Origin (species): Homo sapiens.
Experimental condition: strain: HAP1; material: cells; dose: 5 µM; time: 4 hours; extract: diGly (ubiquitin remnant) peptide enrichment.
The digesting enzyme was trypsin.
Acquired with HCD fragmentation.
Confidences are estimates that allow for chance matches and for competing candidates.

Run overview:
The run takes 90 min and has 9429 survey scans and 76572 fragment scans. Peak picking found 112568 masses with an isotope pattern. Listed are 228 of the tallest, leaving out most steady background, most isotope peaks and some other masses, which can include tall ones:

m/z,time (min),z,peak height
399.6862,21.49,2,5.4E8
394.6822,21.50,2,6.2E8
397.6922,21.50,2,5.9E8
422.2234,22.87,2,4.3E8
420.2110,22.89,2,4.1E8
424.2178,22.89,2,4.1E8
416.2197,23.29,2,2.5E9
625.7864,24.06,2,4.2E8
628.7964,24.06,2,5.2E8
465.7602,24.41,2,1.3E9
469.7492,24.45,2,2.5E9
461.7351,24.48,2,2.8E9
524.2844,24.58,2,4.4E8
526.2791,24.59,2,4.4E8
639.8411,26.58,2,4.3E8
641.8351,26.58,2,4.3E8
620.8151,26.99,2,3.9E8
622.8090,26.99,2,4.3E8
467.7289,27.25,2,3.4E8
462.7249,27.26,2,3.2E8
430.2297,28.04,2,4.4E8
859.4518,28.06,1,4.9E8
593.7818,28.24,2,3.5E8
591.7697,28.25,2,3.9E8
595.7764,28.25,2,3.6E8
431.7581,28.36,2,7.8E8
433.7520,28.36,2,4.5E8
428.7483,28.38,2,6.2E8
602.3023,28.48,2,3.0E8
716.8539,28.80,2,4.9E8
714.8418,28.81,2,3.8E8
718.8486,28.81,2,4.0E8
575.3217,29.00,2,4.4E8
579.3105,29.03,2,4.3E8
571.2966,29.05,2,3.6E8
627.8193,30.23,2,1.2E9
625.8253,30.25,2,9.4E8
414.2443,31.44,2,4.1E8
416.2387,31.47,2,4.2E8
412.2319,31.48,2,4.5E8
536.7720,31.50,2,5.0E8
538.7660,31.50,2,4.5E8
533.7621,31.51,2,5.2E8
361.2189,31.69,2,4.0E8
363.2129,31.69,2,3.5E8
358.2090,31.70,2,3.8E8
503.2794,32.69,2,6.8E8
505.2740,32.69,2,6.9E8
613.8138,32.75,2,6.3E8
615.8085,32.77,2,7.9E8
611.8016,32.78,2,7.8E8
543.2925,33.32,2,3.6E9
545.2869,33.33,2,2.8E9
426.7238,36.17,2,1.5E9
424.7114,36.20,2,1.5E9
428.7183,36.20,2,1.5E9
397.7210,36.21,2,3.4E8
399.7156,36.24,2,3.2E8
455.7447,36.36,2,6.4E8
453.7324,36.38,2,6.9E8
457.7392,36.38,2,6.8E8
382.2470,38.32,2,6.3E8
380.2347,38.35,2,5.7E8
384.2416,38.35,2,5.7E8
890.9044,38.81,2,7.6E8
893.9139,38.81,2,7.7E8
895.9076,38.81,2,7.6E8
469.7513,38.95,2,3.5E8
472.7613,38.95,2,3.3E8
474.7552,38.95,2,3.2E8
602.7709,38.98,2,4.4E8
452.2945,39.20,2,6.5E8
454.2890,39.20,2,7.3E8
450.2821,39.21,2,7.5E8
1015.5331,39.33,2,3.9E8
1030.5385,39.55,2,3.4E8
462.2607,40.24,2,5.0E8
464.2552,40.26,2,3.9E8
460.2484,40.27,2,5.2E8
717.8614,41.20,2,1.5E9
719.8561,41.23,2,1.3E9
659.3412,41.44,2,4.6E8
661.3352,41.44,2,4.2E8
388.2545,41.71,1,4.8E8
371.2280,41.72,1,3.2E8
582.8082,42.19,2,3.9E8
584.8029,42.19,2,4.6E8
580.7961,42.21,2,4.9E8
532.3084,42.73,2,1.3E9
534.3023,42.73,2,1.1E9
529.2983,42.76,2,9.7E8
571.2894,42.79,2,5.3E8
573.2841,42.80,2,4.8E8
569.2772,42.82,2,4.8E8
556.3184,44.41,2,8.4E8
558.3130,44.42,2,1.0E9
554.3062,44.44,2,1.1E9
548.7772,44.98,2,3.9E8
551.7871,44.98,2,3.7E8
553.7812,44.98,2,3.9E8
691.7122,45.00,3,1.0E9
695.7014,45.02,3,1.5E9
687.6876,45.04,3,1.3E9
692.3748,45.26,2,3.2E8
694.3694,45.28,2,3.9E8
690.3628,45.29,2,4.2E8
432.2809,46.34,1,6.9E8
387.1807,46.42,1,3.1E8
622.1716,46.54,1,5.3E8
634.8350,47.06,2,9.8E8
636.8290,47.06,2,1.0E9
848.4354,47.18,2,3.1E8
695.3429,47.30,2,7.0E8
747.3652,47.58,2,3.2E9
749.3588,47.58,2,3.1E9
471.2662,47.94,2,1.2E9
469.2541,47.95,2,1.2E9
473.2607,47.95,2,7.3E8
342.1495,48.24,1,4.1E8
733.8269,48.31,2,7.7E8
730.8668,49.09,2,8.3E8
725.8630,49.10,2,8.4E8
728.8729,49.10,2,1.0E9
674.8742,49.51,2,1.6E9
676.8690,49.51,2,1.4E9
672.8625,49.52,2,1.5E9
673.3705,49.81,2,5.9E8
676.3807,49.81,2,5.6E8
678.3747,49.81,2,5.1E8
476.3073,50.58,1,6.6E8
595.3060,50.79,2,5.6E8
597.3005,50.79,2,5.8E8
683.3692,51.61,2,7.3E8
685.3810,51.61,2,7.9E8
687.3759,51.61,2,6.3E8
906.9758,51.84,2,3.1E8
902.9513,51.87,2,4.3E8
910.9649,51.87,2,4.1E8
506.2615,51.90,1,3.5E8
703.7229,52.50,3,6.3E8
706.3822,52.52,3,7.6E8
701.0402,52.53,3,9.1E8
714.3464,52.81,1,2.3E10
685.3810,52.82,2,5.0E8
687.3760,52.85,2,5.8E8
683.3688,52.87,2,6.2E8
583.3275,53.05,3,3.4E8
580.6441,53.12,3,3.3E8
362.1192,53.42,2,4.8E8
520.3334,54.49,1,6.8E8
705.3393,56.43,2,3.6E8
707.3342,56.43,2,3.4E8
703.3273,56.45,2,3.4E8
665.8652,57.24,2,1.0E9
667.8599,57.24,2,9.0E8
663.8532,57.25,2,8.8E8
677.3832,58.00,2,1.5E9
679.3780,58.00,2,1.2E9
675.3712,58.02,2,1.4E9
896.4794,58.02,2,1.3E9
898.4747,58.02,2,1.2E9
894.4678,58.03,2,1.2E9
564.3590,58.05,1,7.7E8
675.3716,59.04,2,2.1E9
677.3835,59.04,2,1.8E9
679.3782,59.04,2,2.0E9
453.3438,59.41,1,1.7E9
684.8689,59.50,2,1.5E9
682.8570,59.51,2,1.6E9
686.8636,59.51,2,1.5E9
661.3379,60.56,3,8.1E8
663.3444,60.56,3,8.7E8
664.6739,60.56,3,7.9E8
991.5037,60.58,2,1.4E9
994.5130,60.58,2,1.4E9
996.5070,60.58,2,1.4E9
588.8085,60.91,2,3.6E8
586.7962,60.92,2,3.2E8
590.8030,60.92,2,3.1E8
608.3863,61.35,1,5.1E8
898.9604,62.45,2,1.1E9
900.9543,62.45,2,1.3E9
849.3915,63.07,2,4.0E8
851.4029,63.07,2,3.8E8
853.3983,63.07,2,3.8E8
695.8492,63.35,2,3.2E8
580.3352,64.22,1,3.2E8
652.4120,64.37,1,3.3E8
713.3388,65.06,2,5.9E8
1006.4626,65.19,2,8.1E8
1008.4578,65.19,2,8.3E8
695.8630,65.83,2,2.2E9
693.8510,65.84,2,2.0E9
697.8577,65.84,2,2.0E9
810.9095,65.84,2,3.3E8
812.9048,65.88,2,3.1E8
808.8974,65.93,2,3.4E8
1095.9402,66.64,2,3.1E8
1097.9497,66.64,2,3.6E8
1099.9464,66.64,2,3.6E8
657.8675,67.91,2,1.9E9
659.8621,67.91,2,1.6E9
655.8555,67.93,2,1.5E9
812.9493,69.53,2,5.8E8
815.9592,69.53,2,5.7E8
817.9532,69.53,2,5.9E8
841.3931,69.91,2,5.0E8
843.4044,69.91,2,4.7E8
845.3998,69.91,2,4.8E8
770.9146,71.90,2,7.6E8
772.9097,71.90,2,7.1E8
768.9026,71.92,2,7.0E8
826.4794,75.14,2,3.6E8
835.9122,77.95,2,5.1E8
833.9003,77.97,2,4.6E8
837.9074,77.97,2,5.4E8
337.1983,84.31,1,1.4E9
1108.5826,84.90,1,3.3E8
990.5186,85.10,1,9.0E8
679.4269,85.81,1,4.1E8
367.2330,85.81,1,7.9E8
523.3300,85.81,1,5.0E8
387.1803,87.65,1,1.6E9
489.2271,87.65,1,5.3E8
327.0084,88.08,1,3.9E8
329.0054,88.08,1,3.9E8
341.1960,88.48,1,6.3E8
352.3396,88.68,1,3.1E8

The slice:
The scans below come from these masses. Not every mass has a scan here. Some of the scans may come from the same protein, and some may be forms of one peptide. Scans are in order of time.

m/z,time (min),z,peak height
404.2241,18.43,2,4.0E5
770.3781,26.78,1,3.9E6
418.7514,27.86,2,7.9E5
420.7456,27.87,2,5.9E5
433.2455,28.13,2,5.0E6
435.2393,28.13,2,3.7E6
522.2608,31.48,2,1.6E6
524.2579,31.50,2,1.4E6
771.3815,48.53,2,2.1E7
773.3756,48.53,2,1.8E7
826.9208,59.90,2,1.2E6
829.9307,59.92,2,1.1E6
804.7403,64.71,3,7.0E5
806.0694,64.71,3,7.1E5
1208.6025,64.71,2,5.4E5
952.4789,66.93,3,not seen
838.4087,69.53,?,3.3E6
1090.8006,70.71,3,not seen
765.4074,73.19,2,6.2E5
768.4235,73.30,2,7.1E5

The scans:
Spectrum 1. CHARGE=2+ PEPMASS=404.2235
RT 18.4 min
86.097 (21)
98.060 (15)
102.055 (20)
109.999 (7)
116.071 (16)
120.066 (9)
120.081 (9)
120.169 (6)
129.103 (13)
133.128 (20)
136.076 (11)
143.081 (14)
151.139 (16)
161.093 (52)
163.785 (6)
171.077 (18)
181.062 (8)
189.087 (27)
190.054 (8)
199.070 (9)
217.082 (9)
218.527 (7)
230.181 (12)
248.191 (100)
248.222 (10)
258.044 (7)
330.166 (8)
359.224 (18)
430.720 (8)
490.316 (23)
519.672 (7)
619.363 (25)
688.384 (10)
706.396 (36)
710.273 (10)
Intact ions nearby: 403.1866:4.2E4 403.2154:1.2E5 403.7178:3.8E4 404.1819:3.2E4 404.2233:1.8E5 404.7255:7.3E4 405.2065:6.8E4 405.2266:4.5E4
Identified fragments: 151.139 -> y1 +K[+4.0251], 248.191 -> y2 +P, 490.316 -> y4 +IE, 619.363 -> y5 +E, 706.396 -> y6 +S, 189.087 -> b2 +TS, 133.128 -> y1-H2O, 230.181 -> y2-H2O, 359.224 -> y3-H2O, 688.384 -> y6-H2O, 171.077 -> b2-H2O, 161.093 -> a2, 199.070 -> internal SE-H2O, 217.082 -> internal SE, 330.166 -> internal SEI, 86.097 -> immonium L/I, 102.055 -> immonium E
Peptide call: TSEIEPK[+4.0251]
Estimated confidence: high, 99%
Other contenders: -
From: TP53-binding protein 1 (TP53BP1, Q12888)

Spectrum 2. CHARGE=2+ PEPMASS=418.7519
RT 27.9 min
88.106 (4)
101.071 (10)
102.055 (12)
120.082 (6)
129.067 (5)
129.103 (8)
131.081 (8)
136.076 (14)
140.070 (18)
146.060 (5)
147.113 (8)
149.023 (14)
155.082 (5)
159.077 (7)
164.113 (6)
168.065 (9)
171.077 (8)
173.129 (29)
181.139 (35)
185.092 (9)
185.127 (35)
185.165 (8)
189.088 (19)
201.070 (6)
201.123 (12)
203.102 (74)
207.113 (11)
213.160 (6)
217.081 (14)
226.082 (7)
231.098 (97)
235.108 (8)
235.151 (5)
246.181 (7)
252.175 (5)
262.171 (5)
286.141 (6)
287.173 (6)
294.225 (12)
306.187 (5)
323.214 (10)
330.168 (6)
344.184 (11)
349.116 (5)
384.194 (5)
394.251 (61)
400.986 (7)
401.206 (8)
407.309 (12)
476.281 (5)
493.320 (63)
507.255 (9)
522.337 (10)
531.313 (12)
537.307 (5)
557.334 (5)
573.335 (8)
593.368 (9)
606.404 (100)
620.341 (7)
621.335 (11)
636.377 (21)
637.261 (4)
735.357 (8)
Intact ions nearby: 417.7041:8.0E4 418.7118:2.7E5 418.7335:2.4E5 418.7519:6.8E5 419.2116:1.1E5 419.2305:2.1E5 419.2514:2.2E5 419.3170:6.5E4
Identified fragments: 181.139 -> y1 +R[+6.0201], 252.175 -> y2 +A, 323.214 -> y3 +A, 394.251 -> y4 +A, 493.320 -> y5 +V, 606.404 -> y6 +L, 231.098 -> b2 +TE, 344.184 -> b3 +L, 164.113 -> y1-NH3, 235.151 -> y2-NH3, 306.187 -> y3-NH3, 203.102 -> a2, 185.165 -> internal LV-CO, 213.160 -> internal LV, 102.055 -> immonium E
Peptide call: TELVAAAR[+6.0201]
Estimated confidence: high, 99%
Other contenders: -
From: Protein tweety homolog 1 (TTYH1, Q9H313)

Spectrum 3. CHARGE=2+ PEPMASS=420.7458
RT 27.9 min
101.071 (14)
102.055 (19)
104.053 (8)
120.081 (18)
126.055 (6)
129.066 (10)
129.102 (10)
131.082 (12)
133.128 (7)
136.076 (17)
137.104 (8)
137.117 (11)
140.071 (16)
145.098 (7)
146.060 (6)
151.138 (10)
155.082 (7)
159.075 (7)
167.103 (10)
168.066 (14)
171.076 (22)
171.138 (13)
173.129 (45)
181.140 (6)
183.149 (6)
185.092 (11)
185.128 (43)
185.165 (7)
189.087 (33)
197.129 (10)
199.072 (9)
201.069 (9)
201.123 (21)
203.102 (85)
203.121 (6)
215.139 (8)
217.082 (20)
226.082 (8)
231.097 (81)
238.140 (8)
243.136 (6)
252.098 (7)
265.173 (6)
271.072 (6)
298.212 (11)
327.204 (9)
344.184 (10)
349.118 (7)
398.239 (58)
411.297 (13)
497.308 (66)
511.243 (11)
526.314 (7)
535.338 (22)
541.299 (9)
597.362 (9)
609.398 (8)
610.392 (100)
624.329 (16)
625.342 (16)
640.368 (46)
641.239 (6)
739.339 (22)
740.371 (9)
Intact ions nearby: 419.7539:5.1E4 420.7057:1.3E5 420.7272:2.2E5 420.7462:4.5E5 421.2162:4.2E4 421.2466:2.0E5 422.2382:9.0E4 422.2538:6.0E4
Relative to scan 2, the neutral mass is about 3.99 Da heavier. Shared peaks include scan 2's b2 and b3. Shifted by that mass: scan 2's y1 to 185.128, y3 to 327.204, y4 to 398.239, y5 to 497.308, y6 to 610.392.
Identified fragments: 185.128 -> y1 +R[+10.0083], 327.204 -> y3 +AA, 398.239 -> y4 +A, 497.308 -> y5 +V, 610.392 -> y6 +L, 231.097 -> b2 +TE, 344.184 -> b3 +L, 203.102 -> a2, 102.055 -> immonium E
Peptide call: TELVAAAR[+10.0083]
Estimated confidence: high, 99%
Other contenders: -
From: Protein tweety homolog 1 (TTYH1, Q9H313)

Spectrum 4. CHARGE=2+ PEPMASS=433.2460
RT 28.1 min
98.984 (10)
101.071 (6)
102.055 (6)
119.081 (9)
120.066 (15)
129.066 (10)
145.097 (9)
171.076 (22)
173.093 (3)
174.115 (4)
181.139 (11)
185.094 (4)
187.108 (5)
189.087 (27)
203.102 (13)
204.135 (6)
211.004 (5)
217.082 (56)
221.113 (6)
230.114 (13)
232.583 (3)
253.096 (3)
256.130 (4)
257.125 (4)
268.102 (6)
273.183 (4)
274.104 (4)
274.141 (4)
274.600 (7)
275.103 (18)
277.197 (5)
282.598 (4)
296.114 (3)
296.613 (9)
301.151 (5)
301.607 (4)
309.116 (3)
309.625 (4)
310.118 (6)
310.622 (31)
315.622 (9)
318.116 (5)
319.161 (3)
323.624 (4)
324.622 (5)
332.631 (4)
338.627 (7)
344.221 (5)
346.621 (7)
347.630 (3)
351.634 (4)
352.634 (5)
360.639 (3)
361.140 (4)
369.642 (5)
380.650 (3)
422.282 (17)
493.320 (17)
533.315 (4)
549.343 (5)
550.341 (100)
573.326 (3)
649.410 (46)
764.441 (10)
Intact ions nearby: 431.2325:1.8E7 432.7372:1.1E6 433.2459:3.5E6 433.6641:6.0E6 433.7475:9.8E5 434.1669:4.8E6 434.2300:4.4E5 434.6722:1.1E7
Identified fragments: 181.139 -> y1 +R[+6.0201], 422.282 -> y4 +GAL, 493.320 -> y5 +A, 550.341 -> y6 +G, 649.410 -> y7 +V, 764.441 -> y8 +D, 217.082 -> b2 +TD, 277.197 -> y2-NH3, 533.315 -> y6-NH3, 189.087 -> a2, 101.071 -> internal GA-CO, 129.066 -> internal GA, 257.125 -> internal GAGA
Peptide call: TDVGAGALR[+6.0201]
Estimated confidence: high, 99%
Other contenders: -
From: TP53-binding protein 1 (TP53BP1, Q12888)

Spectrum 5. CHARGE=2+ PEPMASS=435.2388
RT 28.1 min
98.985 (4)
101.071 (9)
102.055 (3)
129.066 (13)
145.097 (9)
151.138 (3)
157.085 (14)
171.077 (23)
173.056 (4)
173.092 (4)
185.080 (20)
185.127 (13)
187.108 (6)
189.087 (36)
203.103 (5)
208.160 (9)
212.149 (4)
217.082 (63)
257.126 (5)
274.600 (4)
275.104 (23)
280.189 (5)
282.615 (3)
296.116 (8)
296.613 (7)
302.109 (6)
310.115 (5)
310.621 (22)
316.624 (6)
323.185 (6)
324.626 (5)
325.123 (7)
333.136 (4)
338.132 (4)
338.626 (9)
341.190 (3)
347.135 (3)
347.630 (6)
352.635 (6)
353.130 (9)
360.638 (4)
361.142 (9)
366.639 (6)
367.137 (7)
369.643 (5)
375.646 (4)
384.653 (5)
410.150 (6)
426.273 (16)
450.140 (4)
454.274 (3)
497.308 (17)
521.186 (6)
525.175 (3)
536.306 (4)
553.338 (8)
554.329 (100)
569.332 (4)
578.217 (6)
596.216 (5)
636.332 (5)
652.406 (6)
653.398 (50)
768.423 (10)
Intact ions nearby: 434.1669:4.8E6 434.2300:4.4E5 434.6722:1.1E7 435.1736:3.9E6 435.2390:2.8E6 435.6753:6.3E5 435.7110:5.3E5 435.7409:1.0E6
Relative to scan 4, the neutral mass is about 3.99 Da heavier. Recurring here: scan 4's b2. Shifted by that mass: that scan's y1 to 185.127, y4 to 426.273, y5 to 497.308, y6 to 554.329, y7 to 653.398.
Identified fragments: 185.127 -> y1 +R[+10.0083], 426.273 -> y4 +GAL, 497.308 -> y5 +A, 554.329 -> y6 +G, 653.398 -> y7 +V, 768.423 -> y8 +D, 217.082 -> b2 +TD, 189.087 -> a2, 101.071 -> internal GA-CO, 129.066 -> internal GA, 257.126 -> internal GAGA
Peptide call: TDVGAGALR[+10.0083]
Estimated confidence: high, 99%
Other contenders: -
From: TP53-binding protein 1 (TP53BP1, Q12888)

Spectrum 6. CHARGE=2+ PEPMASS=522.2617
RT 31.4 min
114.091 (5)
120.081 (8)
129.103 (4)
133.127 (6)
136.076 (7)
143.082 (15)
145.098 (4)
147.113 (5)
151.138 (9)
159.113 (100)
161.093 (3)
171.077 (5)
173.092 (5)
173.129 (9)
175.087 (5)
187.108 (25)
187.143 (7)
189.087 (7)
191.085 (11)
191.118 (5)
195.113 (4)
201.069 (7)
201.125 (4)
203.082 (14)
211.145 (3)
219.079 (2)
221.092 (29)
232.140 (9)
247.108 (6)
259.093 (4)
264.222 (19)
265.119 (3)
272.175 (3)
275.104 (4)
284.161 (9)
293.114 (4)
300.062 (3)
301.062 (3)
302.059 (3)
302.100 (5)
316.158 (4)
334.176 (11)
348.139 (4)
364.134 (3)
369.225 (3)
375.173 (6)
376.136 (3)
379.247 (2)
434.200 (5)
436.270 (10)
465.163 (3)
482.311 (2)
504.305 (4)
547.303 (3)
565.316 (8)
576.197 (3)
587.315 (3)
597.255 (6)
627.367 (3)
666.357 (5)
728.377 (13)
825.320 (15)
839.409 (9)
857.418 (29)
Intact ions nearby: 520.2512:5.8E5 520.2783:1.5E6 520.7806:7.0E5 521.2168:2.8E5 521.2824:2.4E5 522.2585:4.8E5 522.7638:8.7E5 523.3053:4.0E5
Identified fragments: 151.138 -> y1 +K[+4.0251], 264.222 -> y2 +L, 379.247 -> y3 +D, 436.270 -> y4 +G, 565.316 -> y5 +E, 728.377 -> y6 +Y, 857.418 -> y7 +E, 187.108 -> b2 +SV, 133.127 -> y1-H2O, 547.303 -> y5-H2O, 839.409 -> y7-H2O, 159.113 -> a2, 265.119 -> internal EY-CO, 275.104 -> internal EY-H2O, 293.114 -> internal EY, 302.100 -> internal EGD, 465.163 -> internal YEGD, 136.076 -> immonium Y
Peptide call: SVEYEGDLK[+4.0251]
Estimated confidence: high, 99%
Other contenders: -
From: TP53-binding protein 1 (TP53BP1, Q12888)

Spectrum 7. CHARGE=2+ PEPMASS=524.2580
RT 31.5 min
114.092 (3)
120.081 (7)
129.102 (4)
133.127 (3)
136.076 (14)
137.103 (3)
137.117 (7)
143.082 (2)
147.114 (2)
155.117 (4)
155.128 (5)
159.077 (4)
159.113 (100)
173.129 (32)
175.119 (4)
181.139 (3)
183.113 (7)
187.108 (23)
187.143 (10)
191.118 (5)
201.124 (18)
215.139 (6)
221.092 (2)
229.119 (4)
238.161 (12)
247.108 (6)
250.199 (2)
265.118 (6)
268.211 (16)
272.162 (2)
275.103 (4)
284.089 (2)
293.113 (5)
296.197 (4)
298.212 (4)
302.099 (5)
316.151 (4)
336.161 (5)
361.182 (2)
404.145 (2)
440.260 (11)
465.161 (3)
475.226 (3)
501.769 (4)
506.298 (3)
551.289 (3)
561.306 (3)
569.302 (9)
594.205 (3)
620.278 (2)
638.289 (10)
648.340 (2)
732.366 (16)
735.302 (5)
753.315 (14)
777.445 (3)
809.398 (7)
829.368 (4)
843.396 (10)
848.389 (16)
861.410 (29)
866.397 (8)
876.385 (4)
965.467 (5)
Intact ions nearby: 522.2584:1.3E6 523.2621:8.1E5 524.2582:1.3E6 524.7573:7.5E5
Compared with scan 6, this peptide measures about 3.99 Da heavier. Shared peaks include that scan's b2. Moved by the same mass: scan 6's y1 to 155.128, y2 to 268.211, y4 to 440.260, y5 to 569.302, y6 to 732.366.
Identified fragments: 155.128 -> y1 +K[+8.0142], 268.211 -> y2 +L, 440.260 -> y4 +GD, 569.302 -> y5 +E, 732.366 -> y6 +Y, 861.410 -> y7 +E, 187.108 -> b2 +SV, 316.151 -> b3 +E, 137.117 -> y1-H2O, 250.199 -> y2-H2O, 551.289 -> y5-H2O, 843.396 -> y7-H2O, 159.113 -> a2, 201.124 -> internal VE-CO, 229.119 -> internal VE, 265.118 -> internal EY-CO, 275.103 -> internal EY-H2O, 284.089 -> internal EGD-H2O, 293.113 -> internal EY, 302.099 -> internal EGD, 465.161 -> internal YEGD, 136.076 -> immonium Y
Peptide call: SVEYEGDLK[+8.0142]
Estimated confidence: high, 99%
Other contenders: -
From: TP53-binding protein 1 (TP53BP1, Q12888)

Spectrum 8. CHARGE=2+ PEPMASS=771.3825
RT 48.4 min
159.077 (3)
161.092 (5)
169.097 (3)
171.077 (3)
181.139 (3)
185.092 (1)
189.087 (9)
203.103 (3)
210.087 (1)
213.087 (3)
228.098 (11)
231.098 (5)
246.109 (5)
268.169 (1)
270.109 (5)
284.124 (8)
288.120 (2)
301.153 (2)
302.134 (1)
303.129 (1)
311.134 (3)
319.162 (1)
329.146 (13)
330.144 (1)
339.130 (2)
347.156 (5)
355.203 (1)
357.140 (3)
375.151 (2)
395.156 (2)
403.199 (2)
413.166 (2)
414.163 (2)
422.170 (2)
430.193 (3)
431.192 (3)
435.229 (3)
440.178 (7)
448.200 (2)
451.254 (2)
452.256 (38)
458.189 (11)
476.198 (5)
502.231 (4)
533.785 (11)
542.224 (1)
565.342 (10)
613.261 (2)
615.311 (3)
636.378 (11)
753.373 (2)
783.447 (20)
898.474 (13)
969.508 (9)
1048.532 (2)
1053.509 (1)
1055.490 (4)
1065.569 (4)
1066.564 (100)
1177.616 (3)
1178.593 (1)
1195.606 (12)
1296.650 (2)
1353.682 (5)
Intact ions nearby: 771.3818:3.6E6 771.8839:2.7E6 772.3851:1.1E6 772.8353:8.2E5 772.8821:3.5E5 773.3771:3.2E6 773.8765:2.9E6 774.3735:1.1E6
Identified fragments: 181.139 -> y1 +R[+6.0201], 268.169 -> y2 +S, 355.203 -> y3 +S, 452.256 -> y4 +P, 565.342 -> y5 +L, 636.378 -> y6 +A, 783.447 -> y7 +F, 898.474 -> y8 +D, 969.508 -> y9 +A, 1066.564 -> y10 +P, 533.785 -> y10++, 1195.606 -> y11 +E, 1296.650 -> y12 +T, 1353.682 -> y13 +G, 189.087 -> b2 +TS, 246.109 -> b3 +G, 347.156 -> b4 +T, 476.198 -> b5 +E, 435.229 -> y4-NH3, 171.077 -> b2-H2O, 228.098 -> b3-H2O, 329.146 -> b4-H2O, 458.189 -> b5-H2O, 161.092 -> a2, 319.162 -> a4, 159.077 -> internal GT, 169.097 -> internal PA, 185.092 -> internal PS, 203.103 -> internal TE-CO, 213.087 -> internal TE-H2O, 231.098 -> internal TE, 270.109 -> internal GTE-H2O, 284.124 -> internal PAD, 288.120 -> internal GTE, 375.151 -> internal SGTE, 413.166 -> internal EPAD, 431.192 -> internal PADF, 502.231 -> internal PADFA, 615.311 -> internal PADFAL
Peptide call: TSGTEPADFALPSSR[+6.0201]
Estimated confidence: high, 99%
Other contenders: -
From: TP53-binding protein 1 (TP53BP1, Q12888)

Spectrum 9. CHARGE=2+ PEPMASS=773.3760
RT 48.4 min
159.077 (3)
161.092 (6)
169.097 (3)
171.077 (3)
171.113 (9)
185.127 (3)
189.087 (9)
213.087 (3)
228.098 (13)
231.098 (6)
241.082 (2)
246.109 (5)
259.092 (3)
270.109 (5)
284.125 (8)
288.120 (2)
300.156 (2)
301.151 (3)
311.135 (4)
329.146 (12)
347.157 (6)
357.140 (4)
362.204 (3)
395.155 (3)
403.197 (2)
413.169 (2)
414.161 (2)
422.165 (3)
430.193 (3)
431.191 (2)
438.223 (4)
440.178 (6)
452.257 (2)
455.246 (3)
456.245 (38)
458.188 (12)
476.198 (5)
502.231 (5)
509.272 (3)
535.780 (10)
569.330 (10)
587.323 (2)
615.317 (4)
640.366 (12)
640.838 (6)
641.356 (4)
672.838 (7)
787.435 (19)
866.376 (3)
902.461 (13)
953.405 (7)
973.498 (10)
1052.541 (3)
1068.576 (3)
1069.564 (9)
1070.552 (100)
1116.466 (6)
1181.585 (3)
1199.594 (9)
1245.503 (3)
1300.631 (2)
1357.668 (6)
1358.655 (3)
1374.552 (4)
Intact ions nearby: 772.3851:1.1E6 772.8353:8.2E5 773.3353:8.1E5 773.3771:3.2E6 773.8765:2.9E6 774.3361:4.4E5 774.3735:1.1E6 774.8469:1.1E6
Compared with scan 8, this peptide measures about 3.99 Da heavier. Shared peaks include scan 8's b2, b3, b4 and b5. Moved by the same mass: scan 8's y1 to 185.127, y4 to 456.245, y5 to 569.330, y6 to 640.366, y7 to 787.435.
Identified fragments: 185.127 -> y1 +R[+10.0083], 456.245 -> y4 +PSS, 569.330 -> y5 +L, 640.366 -> y6 +A, 787.435 -> y7 +F, 902.461 -> y8 +D, 973.498 -> y9 +A, 1070.552 -> y10 +P, 535.780 -> y10++, 1199.594 -> y11 +E, 1300.631 -> y12 +T, 1357.668 -> y13 +G, 189.087 -> b2 +TS, 246.109 -> b3 +G, 347.157 -> b4 +T, 476.198 -> b5 +E, 1052.541 -> y10-H2O, 1181.585 -> y11-H2O, 171.077 -> b2-H2O, 228.098 -> b3-H2O, 329.146 -> b4-H2O, 458.188 -> b5-H2O, 161.092 -> a2, 159.077 -> internal GT, 169.097 -> internal PA, 213.087 -> internal TE-H2O, 231.098 -> internal TE, 270.109 -> internal GTE-H2O, 284.125 -> internal PAD, 288.120 -> internal GTE, 413.169 -> internal EPAD, 431.191 -> internal PADF, 502.231 -> internal PADFA, 615.317 -> internal PADFAL
Peptide call: TSGTEPADFALPSSR[+10.0083]
Estimated confidence: high, 99%
Other contenders: -
From: TP53-binding protein 1 (TP53BP1, Q12888)

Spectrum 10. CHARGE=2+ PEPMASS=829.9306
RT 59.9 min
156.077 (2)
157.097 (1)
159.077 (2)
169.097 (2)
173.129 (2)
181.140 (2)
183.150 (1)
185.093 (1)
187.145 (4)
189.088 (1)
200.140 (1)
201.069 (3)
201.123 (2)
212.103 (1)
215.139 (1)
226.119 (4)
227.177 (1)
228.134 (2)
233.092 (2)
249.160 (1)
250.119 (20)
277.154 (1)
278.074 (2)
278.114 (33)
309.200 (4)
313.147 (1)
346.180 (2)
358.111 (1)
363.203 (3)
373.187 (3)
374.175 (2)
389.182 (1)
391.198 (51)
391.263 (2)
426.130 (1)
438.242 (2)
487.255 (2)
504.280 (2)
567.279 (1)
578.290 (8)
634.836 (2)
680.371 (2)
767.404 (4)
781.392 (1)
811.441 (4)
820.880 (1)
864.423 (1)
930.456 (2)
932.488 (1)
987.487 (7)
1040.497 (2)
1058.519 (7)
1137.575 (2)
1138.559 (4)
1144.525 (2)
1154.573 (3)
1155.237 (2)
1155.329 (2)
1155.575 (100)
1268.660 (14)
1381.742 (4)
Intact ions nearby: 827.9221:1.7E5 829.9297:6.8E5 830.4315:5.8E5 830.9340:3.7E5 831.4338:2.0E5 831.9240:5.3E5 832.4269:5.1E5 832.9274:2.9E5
Identified fragments: 181.140 -> y1 +R[+6.0201], 309.200 -> y2 +Q, 438.242 -> y3 +E, 567.279 -> y4 +E, 680.371 -> y5 +L, 767.404 -> y6 +S, 930.456 -> y7 +Y, 987.487 -> y8 +G, 1058.519 -> y9 +A, 1155.575 -> y10 +P, 578.290 -> y10++, 1268.660 -> y11 +L, 634.836 -> y11++, 1381.742 -> y12 +L, 278.114 -> b2 +NY, 391.198 -> b3 +L, 504.280 -> b4 +L, 1040.497 -> y9-H2O, 1137.575 -> y10-H2O, 1138.559 -> y10-NH3, 373.187 -> b3-H2O, 374.175 -> b3-NH3, 487.255 -> b4-NH3, 250.119 -> a2, 363.203 -> a3, 169.097 -> internal PA, 173.129 -> internal SL-CO, 201.123 -> internal SL, 226.119 -> internal PAG, 227.177 -> internal LL, 249.160 -> internal YL-CO, 277.154 -> internal YL, 389.182 -> internal PAGY
Peptide call: NYLLPAGYSLEEQR[+6.0201]
Estimated confidence: high, 99%
Other contenders: -
From: TP53-binding protein 1 (TP53BP1, Q12888)

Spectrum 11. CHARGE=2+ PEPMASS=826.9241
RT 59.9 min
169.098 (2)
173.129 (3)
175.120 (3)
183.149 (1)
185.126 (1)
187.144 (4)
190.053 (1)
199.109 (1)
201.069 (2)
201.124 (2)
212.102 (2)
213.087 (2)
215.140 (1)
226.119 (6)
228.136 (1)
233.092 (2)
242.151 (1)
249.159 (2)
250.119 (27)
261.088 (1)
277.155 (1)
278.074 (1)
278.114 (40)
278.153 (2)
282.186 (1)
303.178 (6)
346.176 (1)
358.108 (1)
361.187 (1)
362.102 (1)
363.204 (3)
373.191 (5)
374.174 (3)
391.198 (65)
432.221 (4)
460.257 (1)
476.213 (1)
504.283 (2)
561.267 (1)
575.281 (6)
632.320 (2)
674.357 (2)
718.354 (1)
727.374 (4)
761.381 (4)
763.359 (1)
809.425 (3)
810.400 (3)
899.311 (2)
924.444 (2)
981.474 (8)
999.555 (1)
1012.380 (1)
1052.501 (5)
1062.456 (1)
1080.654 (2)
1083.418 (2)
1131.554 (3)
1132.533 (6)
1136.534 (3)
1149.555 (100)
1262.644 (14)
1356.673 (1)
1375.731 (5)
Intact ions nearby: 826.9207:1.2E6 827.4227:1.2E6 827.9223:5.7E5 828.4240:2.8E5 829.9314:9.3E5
Relative to scan 10, the neutral mass is about 6.01 Da lighter. Shared peaks include scan 10's b2, b3 and b4. Shifted by that mass: scan 10's y2 to 303.178, y3 to 432.221, y4 to 561.267, y6 to 761.381, y7 to 924.444.
Identified fragments: 175.120 -> y1 +R, 303.178 -> y2 +Q, 432.221 -> y3 +E, 561.267 -> y4 +E, 761.381 -> y6 +SL, 924.444 -> y7 +Y, 981.474 -> y8 +G, 1052.501 -> y9 +A, 1149.555 -> y10 +P, 575.281 -> y10++, 1262.644 -> y11 +L, 1375.731 -> y12 +L, 278.114 -> b2 +NY, 391.198 -> b3 +L, 504.283 -> b4 +L, 1131.554 -> y10-H2O, 1132.533 -> y10-NH3, 261.088 -> b2-NH3, 373.191 -> b3-H2O, 374.174 -> b3-NH3, 250.119 -> a2, 363.204 -> a3, 169.098 -> internal PA, 173.129 -> internal SL-CO, 201.124 -> internal SL, 226.119 -> internal PAG, 249.159 -> internal YL-CO, 277.155 -> internal YL, 476.213 -> internal PAGYS
Peptide call: NYLLPAGYSLEEQR
Estimated confidence: high, 99%
Other contenders: -
From: TP53-binding protein 1 (TP53BP1, Q12888)

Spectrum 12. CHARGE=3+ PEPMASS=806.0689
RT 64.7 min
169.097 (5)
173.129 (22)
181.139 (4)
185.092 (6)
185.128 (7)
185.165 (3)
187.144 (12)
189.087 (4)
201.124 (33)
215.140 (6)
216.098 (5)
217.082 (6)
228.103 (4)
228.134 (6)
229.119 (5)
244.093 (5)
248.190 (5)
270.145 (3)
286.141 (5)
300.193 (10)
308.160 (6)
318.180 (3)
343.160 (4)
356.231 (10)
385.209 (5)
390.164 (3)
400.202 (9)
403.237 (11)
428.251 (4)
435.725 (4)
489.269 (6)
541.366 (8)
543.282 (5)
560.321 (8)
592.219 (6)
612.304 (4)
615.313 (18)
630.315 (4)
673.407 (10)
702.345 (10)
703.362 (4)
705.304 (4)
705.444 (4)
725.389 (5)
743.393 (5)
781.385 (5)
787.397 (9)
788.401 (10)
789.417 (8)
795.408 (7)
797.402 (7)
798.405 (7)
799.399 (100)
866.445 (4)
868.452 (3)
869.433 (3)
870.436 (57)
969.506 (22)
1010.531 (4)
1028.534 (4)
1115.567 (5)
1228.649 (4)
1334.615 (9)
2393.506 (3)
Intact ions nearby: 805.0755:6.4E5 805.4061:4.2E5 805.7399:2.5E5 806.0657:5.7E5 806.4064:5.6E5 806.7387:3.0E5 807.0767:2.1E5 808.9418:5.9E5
Identified fragments: 185.128 -> y1 +R[+10.0083], 403.237 -> y3 +AF, 615.313 -> y5 +PD, 308.160 -> y5++, 702.345 -> y6 +S, 799.399 -> y7 +P, 400.202 -> y7++, 870.436 -> y8 +A, 435.725 -> y8++, 969.506 -> y9 +V, 201.124 -> b2 +SL, 300.193 -> b3 +V, 428.251 -> b4 +Q, 543.282 -> b5 +D, 630.315 -> b6 +S, 743.393 -> b7 +L, 1334.615 -> b13, 343.160 -> y6-NH3++, 781.385 -> y7-H2O, 612.304 -> b6-H2O, 725.389 -> b7-H2O, 173.129 -> a2, 169.097 -> internal AP, 185.092 -> internal PS, 189.087 -> internal ST, 216.098 -> internal TN, 228.134 -> internal VQ, 229.119 -> internal DL, 244.093 -> internal QD, 390.164 -> internal STNS
Peptide call: SLVQDSLSTNSSDLVAPSPDAFR[+10.0083]
Estimated confidence: high, 99%
Other contenders: -
From: TP53-binding protein 1 (TP53BP1, Q12888)

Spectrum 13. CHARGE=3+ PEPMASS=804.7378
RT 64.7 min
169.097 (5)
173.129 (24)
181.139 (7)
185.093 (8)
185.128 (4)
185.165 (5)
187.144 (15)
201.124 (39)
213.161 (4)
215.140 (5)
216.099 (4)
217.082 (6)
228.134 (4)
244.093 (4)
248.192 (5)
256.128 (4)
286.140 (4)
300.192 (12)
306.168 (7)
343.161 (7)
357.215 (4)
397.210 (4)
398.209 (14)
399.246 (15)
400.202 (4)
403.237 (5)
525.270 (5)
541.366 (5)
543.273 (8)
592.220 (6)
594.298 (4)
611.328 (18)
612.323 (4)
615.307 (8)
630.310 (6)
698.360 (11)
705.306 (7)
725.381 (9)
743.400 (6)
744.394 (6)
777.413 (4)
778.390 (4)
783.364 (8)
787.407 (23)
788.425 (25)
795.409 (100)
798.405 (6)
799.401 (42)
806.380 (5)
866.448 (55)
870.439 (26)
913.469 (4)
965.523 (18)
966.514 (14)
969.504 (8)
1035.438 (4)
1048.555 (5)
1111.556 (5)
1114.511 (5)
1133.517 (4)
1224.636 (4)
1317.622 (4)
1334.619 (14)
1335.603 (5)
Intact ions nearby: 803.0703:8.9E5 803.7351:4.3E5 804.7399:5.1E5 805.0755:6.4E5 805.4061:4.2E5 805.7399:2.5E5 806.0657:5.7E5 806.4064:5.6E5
Against scan 12, the neutral mass is about 3.99 Da lighter. The peaks in common include scan 12's b2, b3, b5, b6, b7 and b13. Shifted by that mass, divided by the ion's charge: that scan's y1 to 181.139, y3 to 399.246, y5 to 611.328, y5++ to 306.168, y6 to 698.360.
Identified fragments: 181.139 -> y1 +R[+6.0201], 399.246 -> y3 +AF, 611.328 -> y5 +PD, 306.168 -> y5++, 698.360 -> y6 +S, 795.409 -> y7 +P, 398.209 -> y7++, 866.448 -> y8 +A, 965.523 -> y9 +V, 201.124 -> b2 +SL, 300.192 -> b3 +V, 543.273 -> b5 +QD, 630.310 -> b6 +S, 743.400 -> b7 +L, 1334.619 -> b13, 594.298 -> y5-NH3, 777.413 -> y7-H2O, 778.390 -> y7-NH3, 525.270 -> b5-H2O, 725.381 -> b7-H2O, 913.469 -> b9-H2O, 173.129 -> a2, 169.097 -> internal AP, 185.093 -> internal PS, 185.165 -> internal LV-CO, 213.161 -> internal LV, 216.099 -> internal TN, 228.134 -> internal VQ, 244.093 -> internal QD, 256.128 -> internal APS, 343.161 -> internal VQD
Peptide call: SLVQDSLSTNSSDLVAPSPDAFR[+6.0201]
Estimated confidence: high, 99%
Other contenders: -
From: TP53-binding protein 1 (TP53BP1, Q12888)

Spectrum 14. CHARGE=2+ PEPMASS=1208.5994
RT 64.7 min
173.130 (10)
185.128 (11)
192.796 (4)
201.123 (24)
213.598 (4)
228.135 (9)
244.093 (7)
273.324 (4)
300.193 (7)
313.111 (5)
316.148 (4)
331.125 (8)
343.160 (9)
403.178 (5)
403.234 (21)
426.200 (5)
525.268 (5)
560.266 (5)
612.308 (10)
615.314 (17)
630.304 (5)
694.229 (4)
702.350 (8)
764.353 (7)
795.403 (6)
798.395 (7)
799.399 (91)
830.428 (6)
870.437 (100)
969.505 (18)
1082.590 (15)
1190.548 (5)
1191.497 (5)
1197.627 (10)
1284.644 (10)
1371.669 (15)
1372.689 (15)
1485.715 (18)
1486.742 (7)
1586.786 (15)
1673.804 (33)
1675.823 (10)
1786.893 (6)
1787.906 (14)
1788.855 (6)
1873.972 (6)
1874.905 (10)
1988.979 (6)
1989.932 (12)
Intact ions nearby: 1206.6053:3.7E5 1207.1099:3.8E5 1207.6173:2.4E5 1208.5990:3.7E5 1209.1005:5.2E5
The same neutral mass as scan 12, in a different charge state and at about the same time. The peaks in common include scan 12's b6, y1, y3, y5, y6, y7, y8 and y9.
Identified fragments: 185.128 -> y1 +R[+10.0083], 403.234 -> y3 +AF, 615.314 -> y5 +PD, 702.350 -> y6 +S, 799.399 -> y7 +P, 870.437 -> y8 +A, 969.505 -> y9 +V, 1082.590 -> y10 +L, 1197.627 -> y11 +D, 1284.644 -> y12 +S, 1371.669 -> y13 +S, 1485.715 -> y14 +N, 1586.786 -> y15 +T, 1673.804 -> y16 +S, 1786.893 -> y17 +L, 201.123 -> b2 +SL, 300.193 -> b3 +V, 630.304 -> b6 +QDS, 830.428 -> b8 +LS, 525.268 -> b5-H2O, 612.308 -> b6-H2O, 173.130 -> a2, 228.135 -> internal VQ, 244.093 -> internal QD, 331.125 -> internal QDS, 343.160 -> internal VQD
Peptide call: SLVQDSLSTNSSDLVAPSPDAFR[+10.0083]
Estimated confidence: high, 99%
Other contenders: -
From: TP53-binding protein 1 (TP53BP1, Q12888)

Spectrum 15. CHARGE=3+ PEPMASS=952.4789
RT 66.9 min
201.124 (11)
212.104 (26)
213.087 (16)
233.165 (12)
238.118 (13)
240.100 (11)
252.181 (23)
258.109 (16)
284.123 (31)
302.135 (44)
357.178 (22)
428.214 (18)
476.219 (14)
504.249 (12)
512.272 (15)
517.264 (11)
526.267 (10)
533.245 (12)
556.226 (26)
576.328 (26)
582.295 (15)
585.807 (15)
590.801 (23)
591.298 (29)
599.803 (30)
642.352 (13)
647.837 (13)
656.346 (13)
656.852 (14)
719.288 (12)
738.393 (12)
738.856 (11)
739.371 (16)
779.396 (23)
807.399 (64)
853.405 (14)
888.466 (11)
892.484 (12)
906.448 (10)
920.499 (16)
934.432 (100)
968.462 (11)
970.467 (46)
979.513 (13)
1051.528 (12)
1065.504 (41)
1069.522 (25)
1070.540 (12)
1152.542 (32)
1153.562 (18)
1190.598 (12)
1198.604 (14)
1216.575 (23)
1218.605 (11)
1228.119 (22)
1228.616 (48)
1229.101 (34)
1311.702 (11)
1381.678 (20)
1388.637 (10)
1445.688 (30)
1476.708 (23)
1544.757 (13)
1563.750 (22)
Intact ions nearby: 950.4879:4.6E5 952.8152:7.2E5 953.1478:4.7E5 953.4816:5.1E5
Identified fragments: 738.393 -> y5, 853.405 -> y6 +D, 968.462 -> y7 +D, 1065.504 -> y8 +P, 533.245 -> y8++, 1152.542 -> y9 +S, 1476.708 -> y12 +PNL, 738.856 -> y12++, 1563.750 -> y13 +S, 1228.119 -> y22++, 302.135 -> b3 +ETA, 476.219 -> y7-NH3++, 213.087 -> b2-H2O, 284.123 -> b3-H2O, 1228.616 -> y22++ iso1
Peptide call: ETAVPGPLGIEDISPNLSPDDK[+114.0429]SFSR
Estimated confidence: fairly high, 90%
Other contenders: -
From: TP53-binding protein 1 (TP53BP1, Q12888)

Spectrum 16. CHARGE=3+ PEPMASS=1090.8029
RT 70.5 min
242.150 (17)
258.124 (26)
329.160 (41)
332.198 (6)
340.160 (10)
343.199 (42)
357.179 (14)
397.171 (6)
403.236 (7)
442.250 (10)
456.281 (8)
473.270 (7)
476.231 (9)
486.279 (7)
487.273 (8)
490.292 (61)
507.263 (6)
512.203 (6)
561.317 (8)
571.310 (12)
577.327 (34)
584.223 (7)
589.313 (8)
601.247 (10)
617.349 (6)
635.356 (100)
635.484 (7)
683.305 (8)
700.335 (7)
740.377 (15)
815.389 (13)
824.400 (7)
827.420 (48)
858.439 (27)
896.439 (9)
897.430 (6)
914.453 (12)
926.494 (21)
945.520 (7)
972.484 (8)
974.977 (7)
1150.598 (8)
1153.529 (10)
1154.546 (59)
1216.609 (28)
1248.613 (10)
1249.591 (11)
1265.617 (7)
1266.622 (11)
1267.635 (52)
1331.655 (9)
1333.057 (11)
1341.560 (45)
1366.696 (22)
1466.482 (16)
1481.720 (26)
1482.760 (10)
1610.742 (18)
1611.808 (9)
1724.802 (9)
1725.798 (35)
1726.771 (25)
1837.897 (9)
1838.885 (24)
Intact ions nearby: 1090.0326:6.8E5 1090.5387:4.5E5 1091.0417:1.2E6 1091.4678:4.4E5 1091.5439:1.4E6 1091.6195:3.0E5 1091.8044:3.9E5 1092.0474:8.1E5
Identified fragments: 858.439 -> y6, 972.484 -> y7 +N, 1216.609 -> y9 +PF, 1331.655 -> y10 +D, 1341.560 -> y22++, 258.124 -> b2 +AW, 329.160 -> b3 +A, 442.250 -> b4 +L, 589.313 -> b5 +F, 486.279 -> y3-H2O, 571.310 -> b5-H2O, 561.317 -> a5
Peptide call: AWALFPPSDDYDDTDDDDPFNPQESK[+114.0429]R
Estimated confidence: fairly high, 90%
Other contenders: -
From: Protein tweety homolog 1 (TTYH1, Q9H313)

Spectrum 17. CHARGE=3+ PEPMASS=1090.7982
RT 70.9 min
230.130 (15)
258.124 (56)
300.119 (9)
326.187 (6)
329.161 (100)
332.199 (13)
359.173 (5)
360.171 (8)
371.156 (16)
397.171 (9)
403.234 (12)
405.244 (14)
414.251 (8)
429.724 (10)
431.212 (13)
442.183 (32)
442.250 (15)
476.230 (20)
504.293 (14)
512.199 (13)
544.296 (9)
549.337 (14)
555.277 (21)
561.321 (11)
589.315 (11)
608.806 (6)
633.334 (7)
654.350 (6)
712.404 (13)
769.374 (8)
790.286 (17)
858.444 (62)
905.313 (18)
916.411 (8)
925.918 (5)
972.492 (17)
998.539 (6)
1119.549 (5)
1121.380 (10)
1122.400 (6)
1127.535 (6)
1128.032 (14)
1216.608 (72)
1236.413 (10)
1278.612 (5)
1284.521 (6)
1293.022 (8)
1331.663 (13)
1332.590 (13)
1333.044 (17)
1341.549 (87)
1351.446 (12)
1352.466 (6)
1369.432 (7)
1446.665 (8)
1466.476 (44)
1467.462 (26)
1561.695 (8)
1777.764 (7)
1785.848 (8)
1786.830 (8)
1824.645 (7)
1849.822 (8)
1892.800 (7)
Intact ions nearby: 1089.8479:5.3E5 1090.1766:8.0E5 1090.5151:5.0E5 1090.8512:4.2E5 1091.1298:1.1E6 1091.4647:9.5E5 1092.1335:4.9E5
Same precursor as scan 16 and at about the same time. Recurring here: that scan's b2, b3, b4, b5, y6, y7, y9 and y22++.
Identified fragments: 504.293 -> y3 +SK[+114.0429]R, 633.334 -> y4 +E, 858.444 -> y6 +PQ, 429.724 -> y6++, 972.492 -> y7 +N, 1119.549 -> y8 +F, 1216.608 -> y9 +P, 608.806 -> y9++, 1446.665 -> y11 +DD, 1561.695 -> y12 +D, 1777.764 -> y14 +TD, 1892.800 -> y15 +D, 1293.022 -> y21++, 1341.549 -> y22++ +P, 258.124 -> b2 +AW, 329.161 -> b3 +A, 442.250 -> b4 +L, 589.315 -> b5 +F, 1284.521 -> y21-NH3++, 1333.044 -> y22-NH3++, 230.130 -> a2, 414.251 -> a4, 561.321 -> a5, 300.119 -> internal PSD, 332.199 -> internal ALF, 359.173 -> internal PFN, 397.171 -> internal PPSD, 512.199 -> internal PPSDD
Peptide call: AWALFPPSDDYDDTDDDDPFNPQESK[+114.0429]R
Estimated confidence: high, 99%
Other contenders: -
From: Protein tweety homolog 1 (TTYH1, Q9H313)

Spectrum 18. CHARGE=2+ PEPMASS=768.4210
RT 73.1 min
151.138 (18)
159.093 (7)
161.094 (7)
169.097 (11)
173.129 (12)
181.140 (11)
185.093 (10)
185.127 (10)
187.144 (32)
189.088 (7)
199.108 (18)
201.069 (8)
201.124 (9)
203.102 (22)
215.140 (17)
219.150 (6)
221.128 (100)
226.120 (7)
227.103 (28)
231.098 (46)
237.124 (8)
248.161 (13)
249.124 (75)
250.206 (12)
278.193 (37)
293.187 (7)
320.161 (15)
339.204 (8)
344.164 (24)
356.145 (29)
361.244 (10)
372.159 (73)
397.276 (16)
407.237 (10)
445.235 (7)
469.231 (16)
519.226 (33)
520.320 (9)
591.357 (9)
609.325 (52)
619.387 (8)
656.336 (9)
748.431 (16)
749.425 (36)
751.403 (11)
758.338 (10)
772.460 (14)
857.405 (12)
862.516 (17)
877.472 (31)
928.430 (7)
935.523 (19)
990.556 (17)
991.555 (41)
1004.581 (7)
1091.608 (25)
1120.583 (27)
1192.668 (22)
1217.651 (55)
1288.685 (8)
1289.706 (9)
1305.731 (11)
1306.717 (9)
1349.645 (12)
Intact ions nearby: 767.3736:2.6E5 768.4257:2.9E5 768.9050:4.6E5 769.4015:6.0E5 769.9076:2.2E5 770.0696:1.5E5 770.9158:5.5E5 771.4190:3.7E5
Identified fragments: 181.140 -> y1 +R[+6.0201], 278.193 -> y2 +P, 407.237 -> y3 +E, 520.320 -> y4 +L, 619.387 -> y5 +V, 748.431 -> y6 +E, 877.472 -> y7 +E, 990.556 -> y8 +L, 1091.608 -> y9 +T, 1192.668 -> y10 +T, 1305.731 -> y11 +L, 231.098 -> b2 +TE, 445.235 -> b4 +LT, 203.102 -> a2
Peptide call: TELTTLEEVLEPR[+6.0201]
Estimated confidence: high, 99%
Other contenders: -
From: Protein tweety homolog 1 (TTYH1, Q9H313)

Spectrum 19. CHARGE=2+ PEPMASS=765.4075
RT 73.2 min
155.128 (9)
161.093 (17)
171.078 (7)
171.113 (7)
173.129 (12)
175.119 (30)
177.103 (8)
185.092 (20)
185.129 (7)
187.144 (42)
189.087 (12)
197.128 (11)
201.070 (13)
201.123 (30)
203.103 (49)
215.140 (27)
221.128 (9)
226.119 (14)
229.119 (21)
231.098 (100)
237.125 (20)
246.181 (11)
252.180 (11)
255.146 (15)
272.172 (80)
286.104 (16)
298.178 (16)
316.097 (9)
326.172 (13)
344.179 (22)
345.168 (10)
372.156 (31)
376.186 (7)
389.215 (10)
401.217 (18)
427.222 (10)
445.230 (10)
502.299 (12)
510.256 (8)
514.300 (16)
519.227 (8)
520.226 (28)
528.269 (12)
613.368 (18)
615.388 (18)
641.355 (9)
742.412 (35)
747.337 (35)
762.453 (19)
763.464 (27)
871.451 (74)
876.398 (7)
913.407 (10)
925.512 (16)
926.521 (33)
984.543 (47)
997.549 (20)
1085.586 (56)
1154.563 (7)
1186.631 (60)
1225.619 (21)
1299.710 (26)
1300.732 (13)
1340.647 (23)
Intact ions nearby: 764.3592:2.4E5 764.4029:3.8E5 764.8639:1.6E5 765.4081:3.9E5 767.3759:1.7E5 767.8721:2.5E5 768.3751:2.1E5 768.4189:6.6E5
Compared with scan 18, this peptide measures about 6.03 Da lighter. Shared peaks include that scan's b2 and b4. Moved by the same mass: that scan's y1 to 175.119, y2 to 272.172, y3 to 401.217, y4 to 514.300, y5 to 613.368.
Identified fragments: 175.119 -> y1 +R, 272.172 -> y2 +P, 401.217 -> y3 +E, 514.300 -> y4 +L, 613.368 -> y5 +V, 742.412 -> y6 +E, 871.451 -> y7 +E, 984.543 -> y8 +L, 1085.586 -> y9 +T, 1186.631 -> y10 +T, 1299.710 -> y11 +L, 231.098 -> b2 +TE, 344.179 -> b3 +L, 445.230 -> b4 +T, 255.146 -> y2-NH3, 326.172 -> b3-H2O, 427.222 -> b4-H2O, 528.269 -> b5-H2O, 641.355 -> b6-H2O, 203.103 -> a2, 187.144 -> internal LT-CO, 197.128 -> internal LT-H2O, 201.123 -> internal EV-CO, 215.140 -> internal LT, 229.119 -> internal EV
Peptide call: TELTTLEEVLEPR
Estimated confidence: high, 99%
Other contenders: -
From: Protein tweety homolog 1 (TTYH1, Q9H313)

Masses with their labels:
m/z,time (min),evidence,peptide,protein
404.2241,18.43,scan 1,TSEIEPK[+4.0251],TP53BP1
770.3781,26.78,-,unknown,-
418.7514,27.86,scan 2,TELVAAAR[+6.0201],TTYH1
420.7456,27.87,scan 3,TELVAAAR[+10.0083],TTYH1
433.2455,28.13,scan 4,TDVGAGALR[+6.0201],TP53BP1
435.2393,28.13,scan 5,TDVGAGALR[+10.0083],TP53BP1
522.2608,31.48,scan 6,SVEYEGDLK[+4.0251],TP53BP1
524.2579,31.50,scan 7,SVEYEGDLK[+8.0142],TP53BP1
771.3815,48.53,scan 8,TSGTEPADFALPSSR[+6.0201],TP53BP1
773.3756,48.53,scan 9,TSGTEPADFALPSSR[+10.0083],TP53BP1
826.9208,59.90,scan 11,NYLLPAGYSLEEQR,TP53BP1
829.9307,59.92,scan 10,NYLLPAGYSLEEQR[+6.0201],TP53BP1
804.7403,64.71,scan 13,SLVQDSLSTNSSDLVAPSPDAFR[+6.0201],TP53BP1
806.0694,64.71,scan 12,SLVQDSLSTNSSDLVAPSPDAFR[+10.0083],TP53BP1
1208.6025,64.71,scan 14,SLVQDSLSTNSSDLVAPSPDAFR[+10.0083],TP53BP1
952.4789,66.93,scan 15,ETAVPGPLGIEDISPNLSPDDK[+114.0429]SFSR,TP53BP1
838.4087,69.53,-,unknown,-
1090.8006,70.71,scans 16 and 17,AWALFPPSDDYDDTDDDDPFNPQESK[+114.0429]R,TTYH1
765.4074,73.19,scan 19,TELTTLEEVLEPR,TTYH1
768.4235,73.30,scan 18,TELTTLEEVLEPR[+6.0201],TTYH1

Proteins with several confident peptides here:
- Scans 1, 4, 5, 6, 7, 8, 9, 10, 11, 12, 13, 14 and 15: 7 peptides of TP53-binding protein 1 (TP53BP1, Q12888). These scans cover residues 349-371, 492-498, 809-817, 1341-1355, 1413-1438, 1450-1458 and 1845-1858 of its 1972 residues.
- Scans 2, 3, 16, 17, 18 and 19: 3 peptides of Protein tweety homolog 1 (TTYH1, Q9H313). These scans cover residues 153-173 and 416-442 of its 450 residues.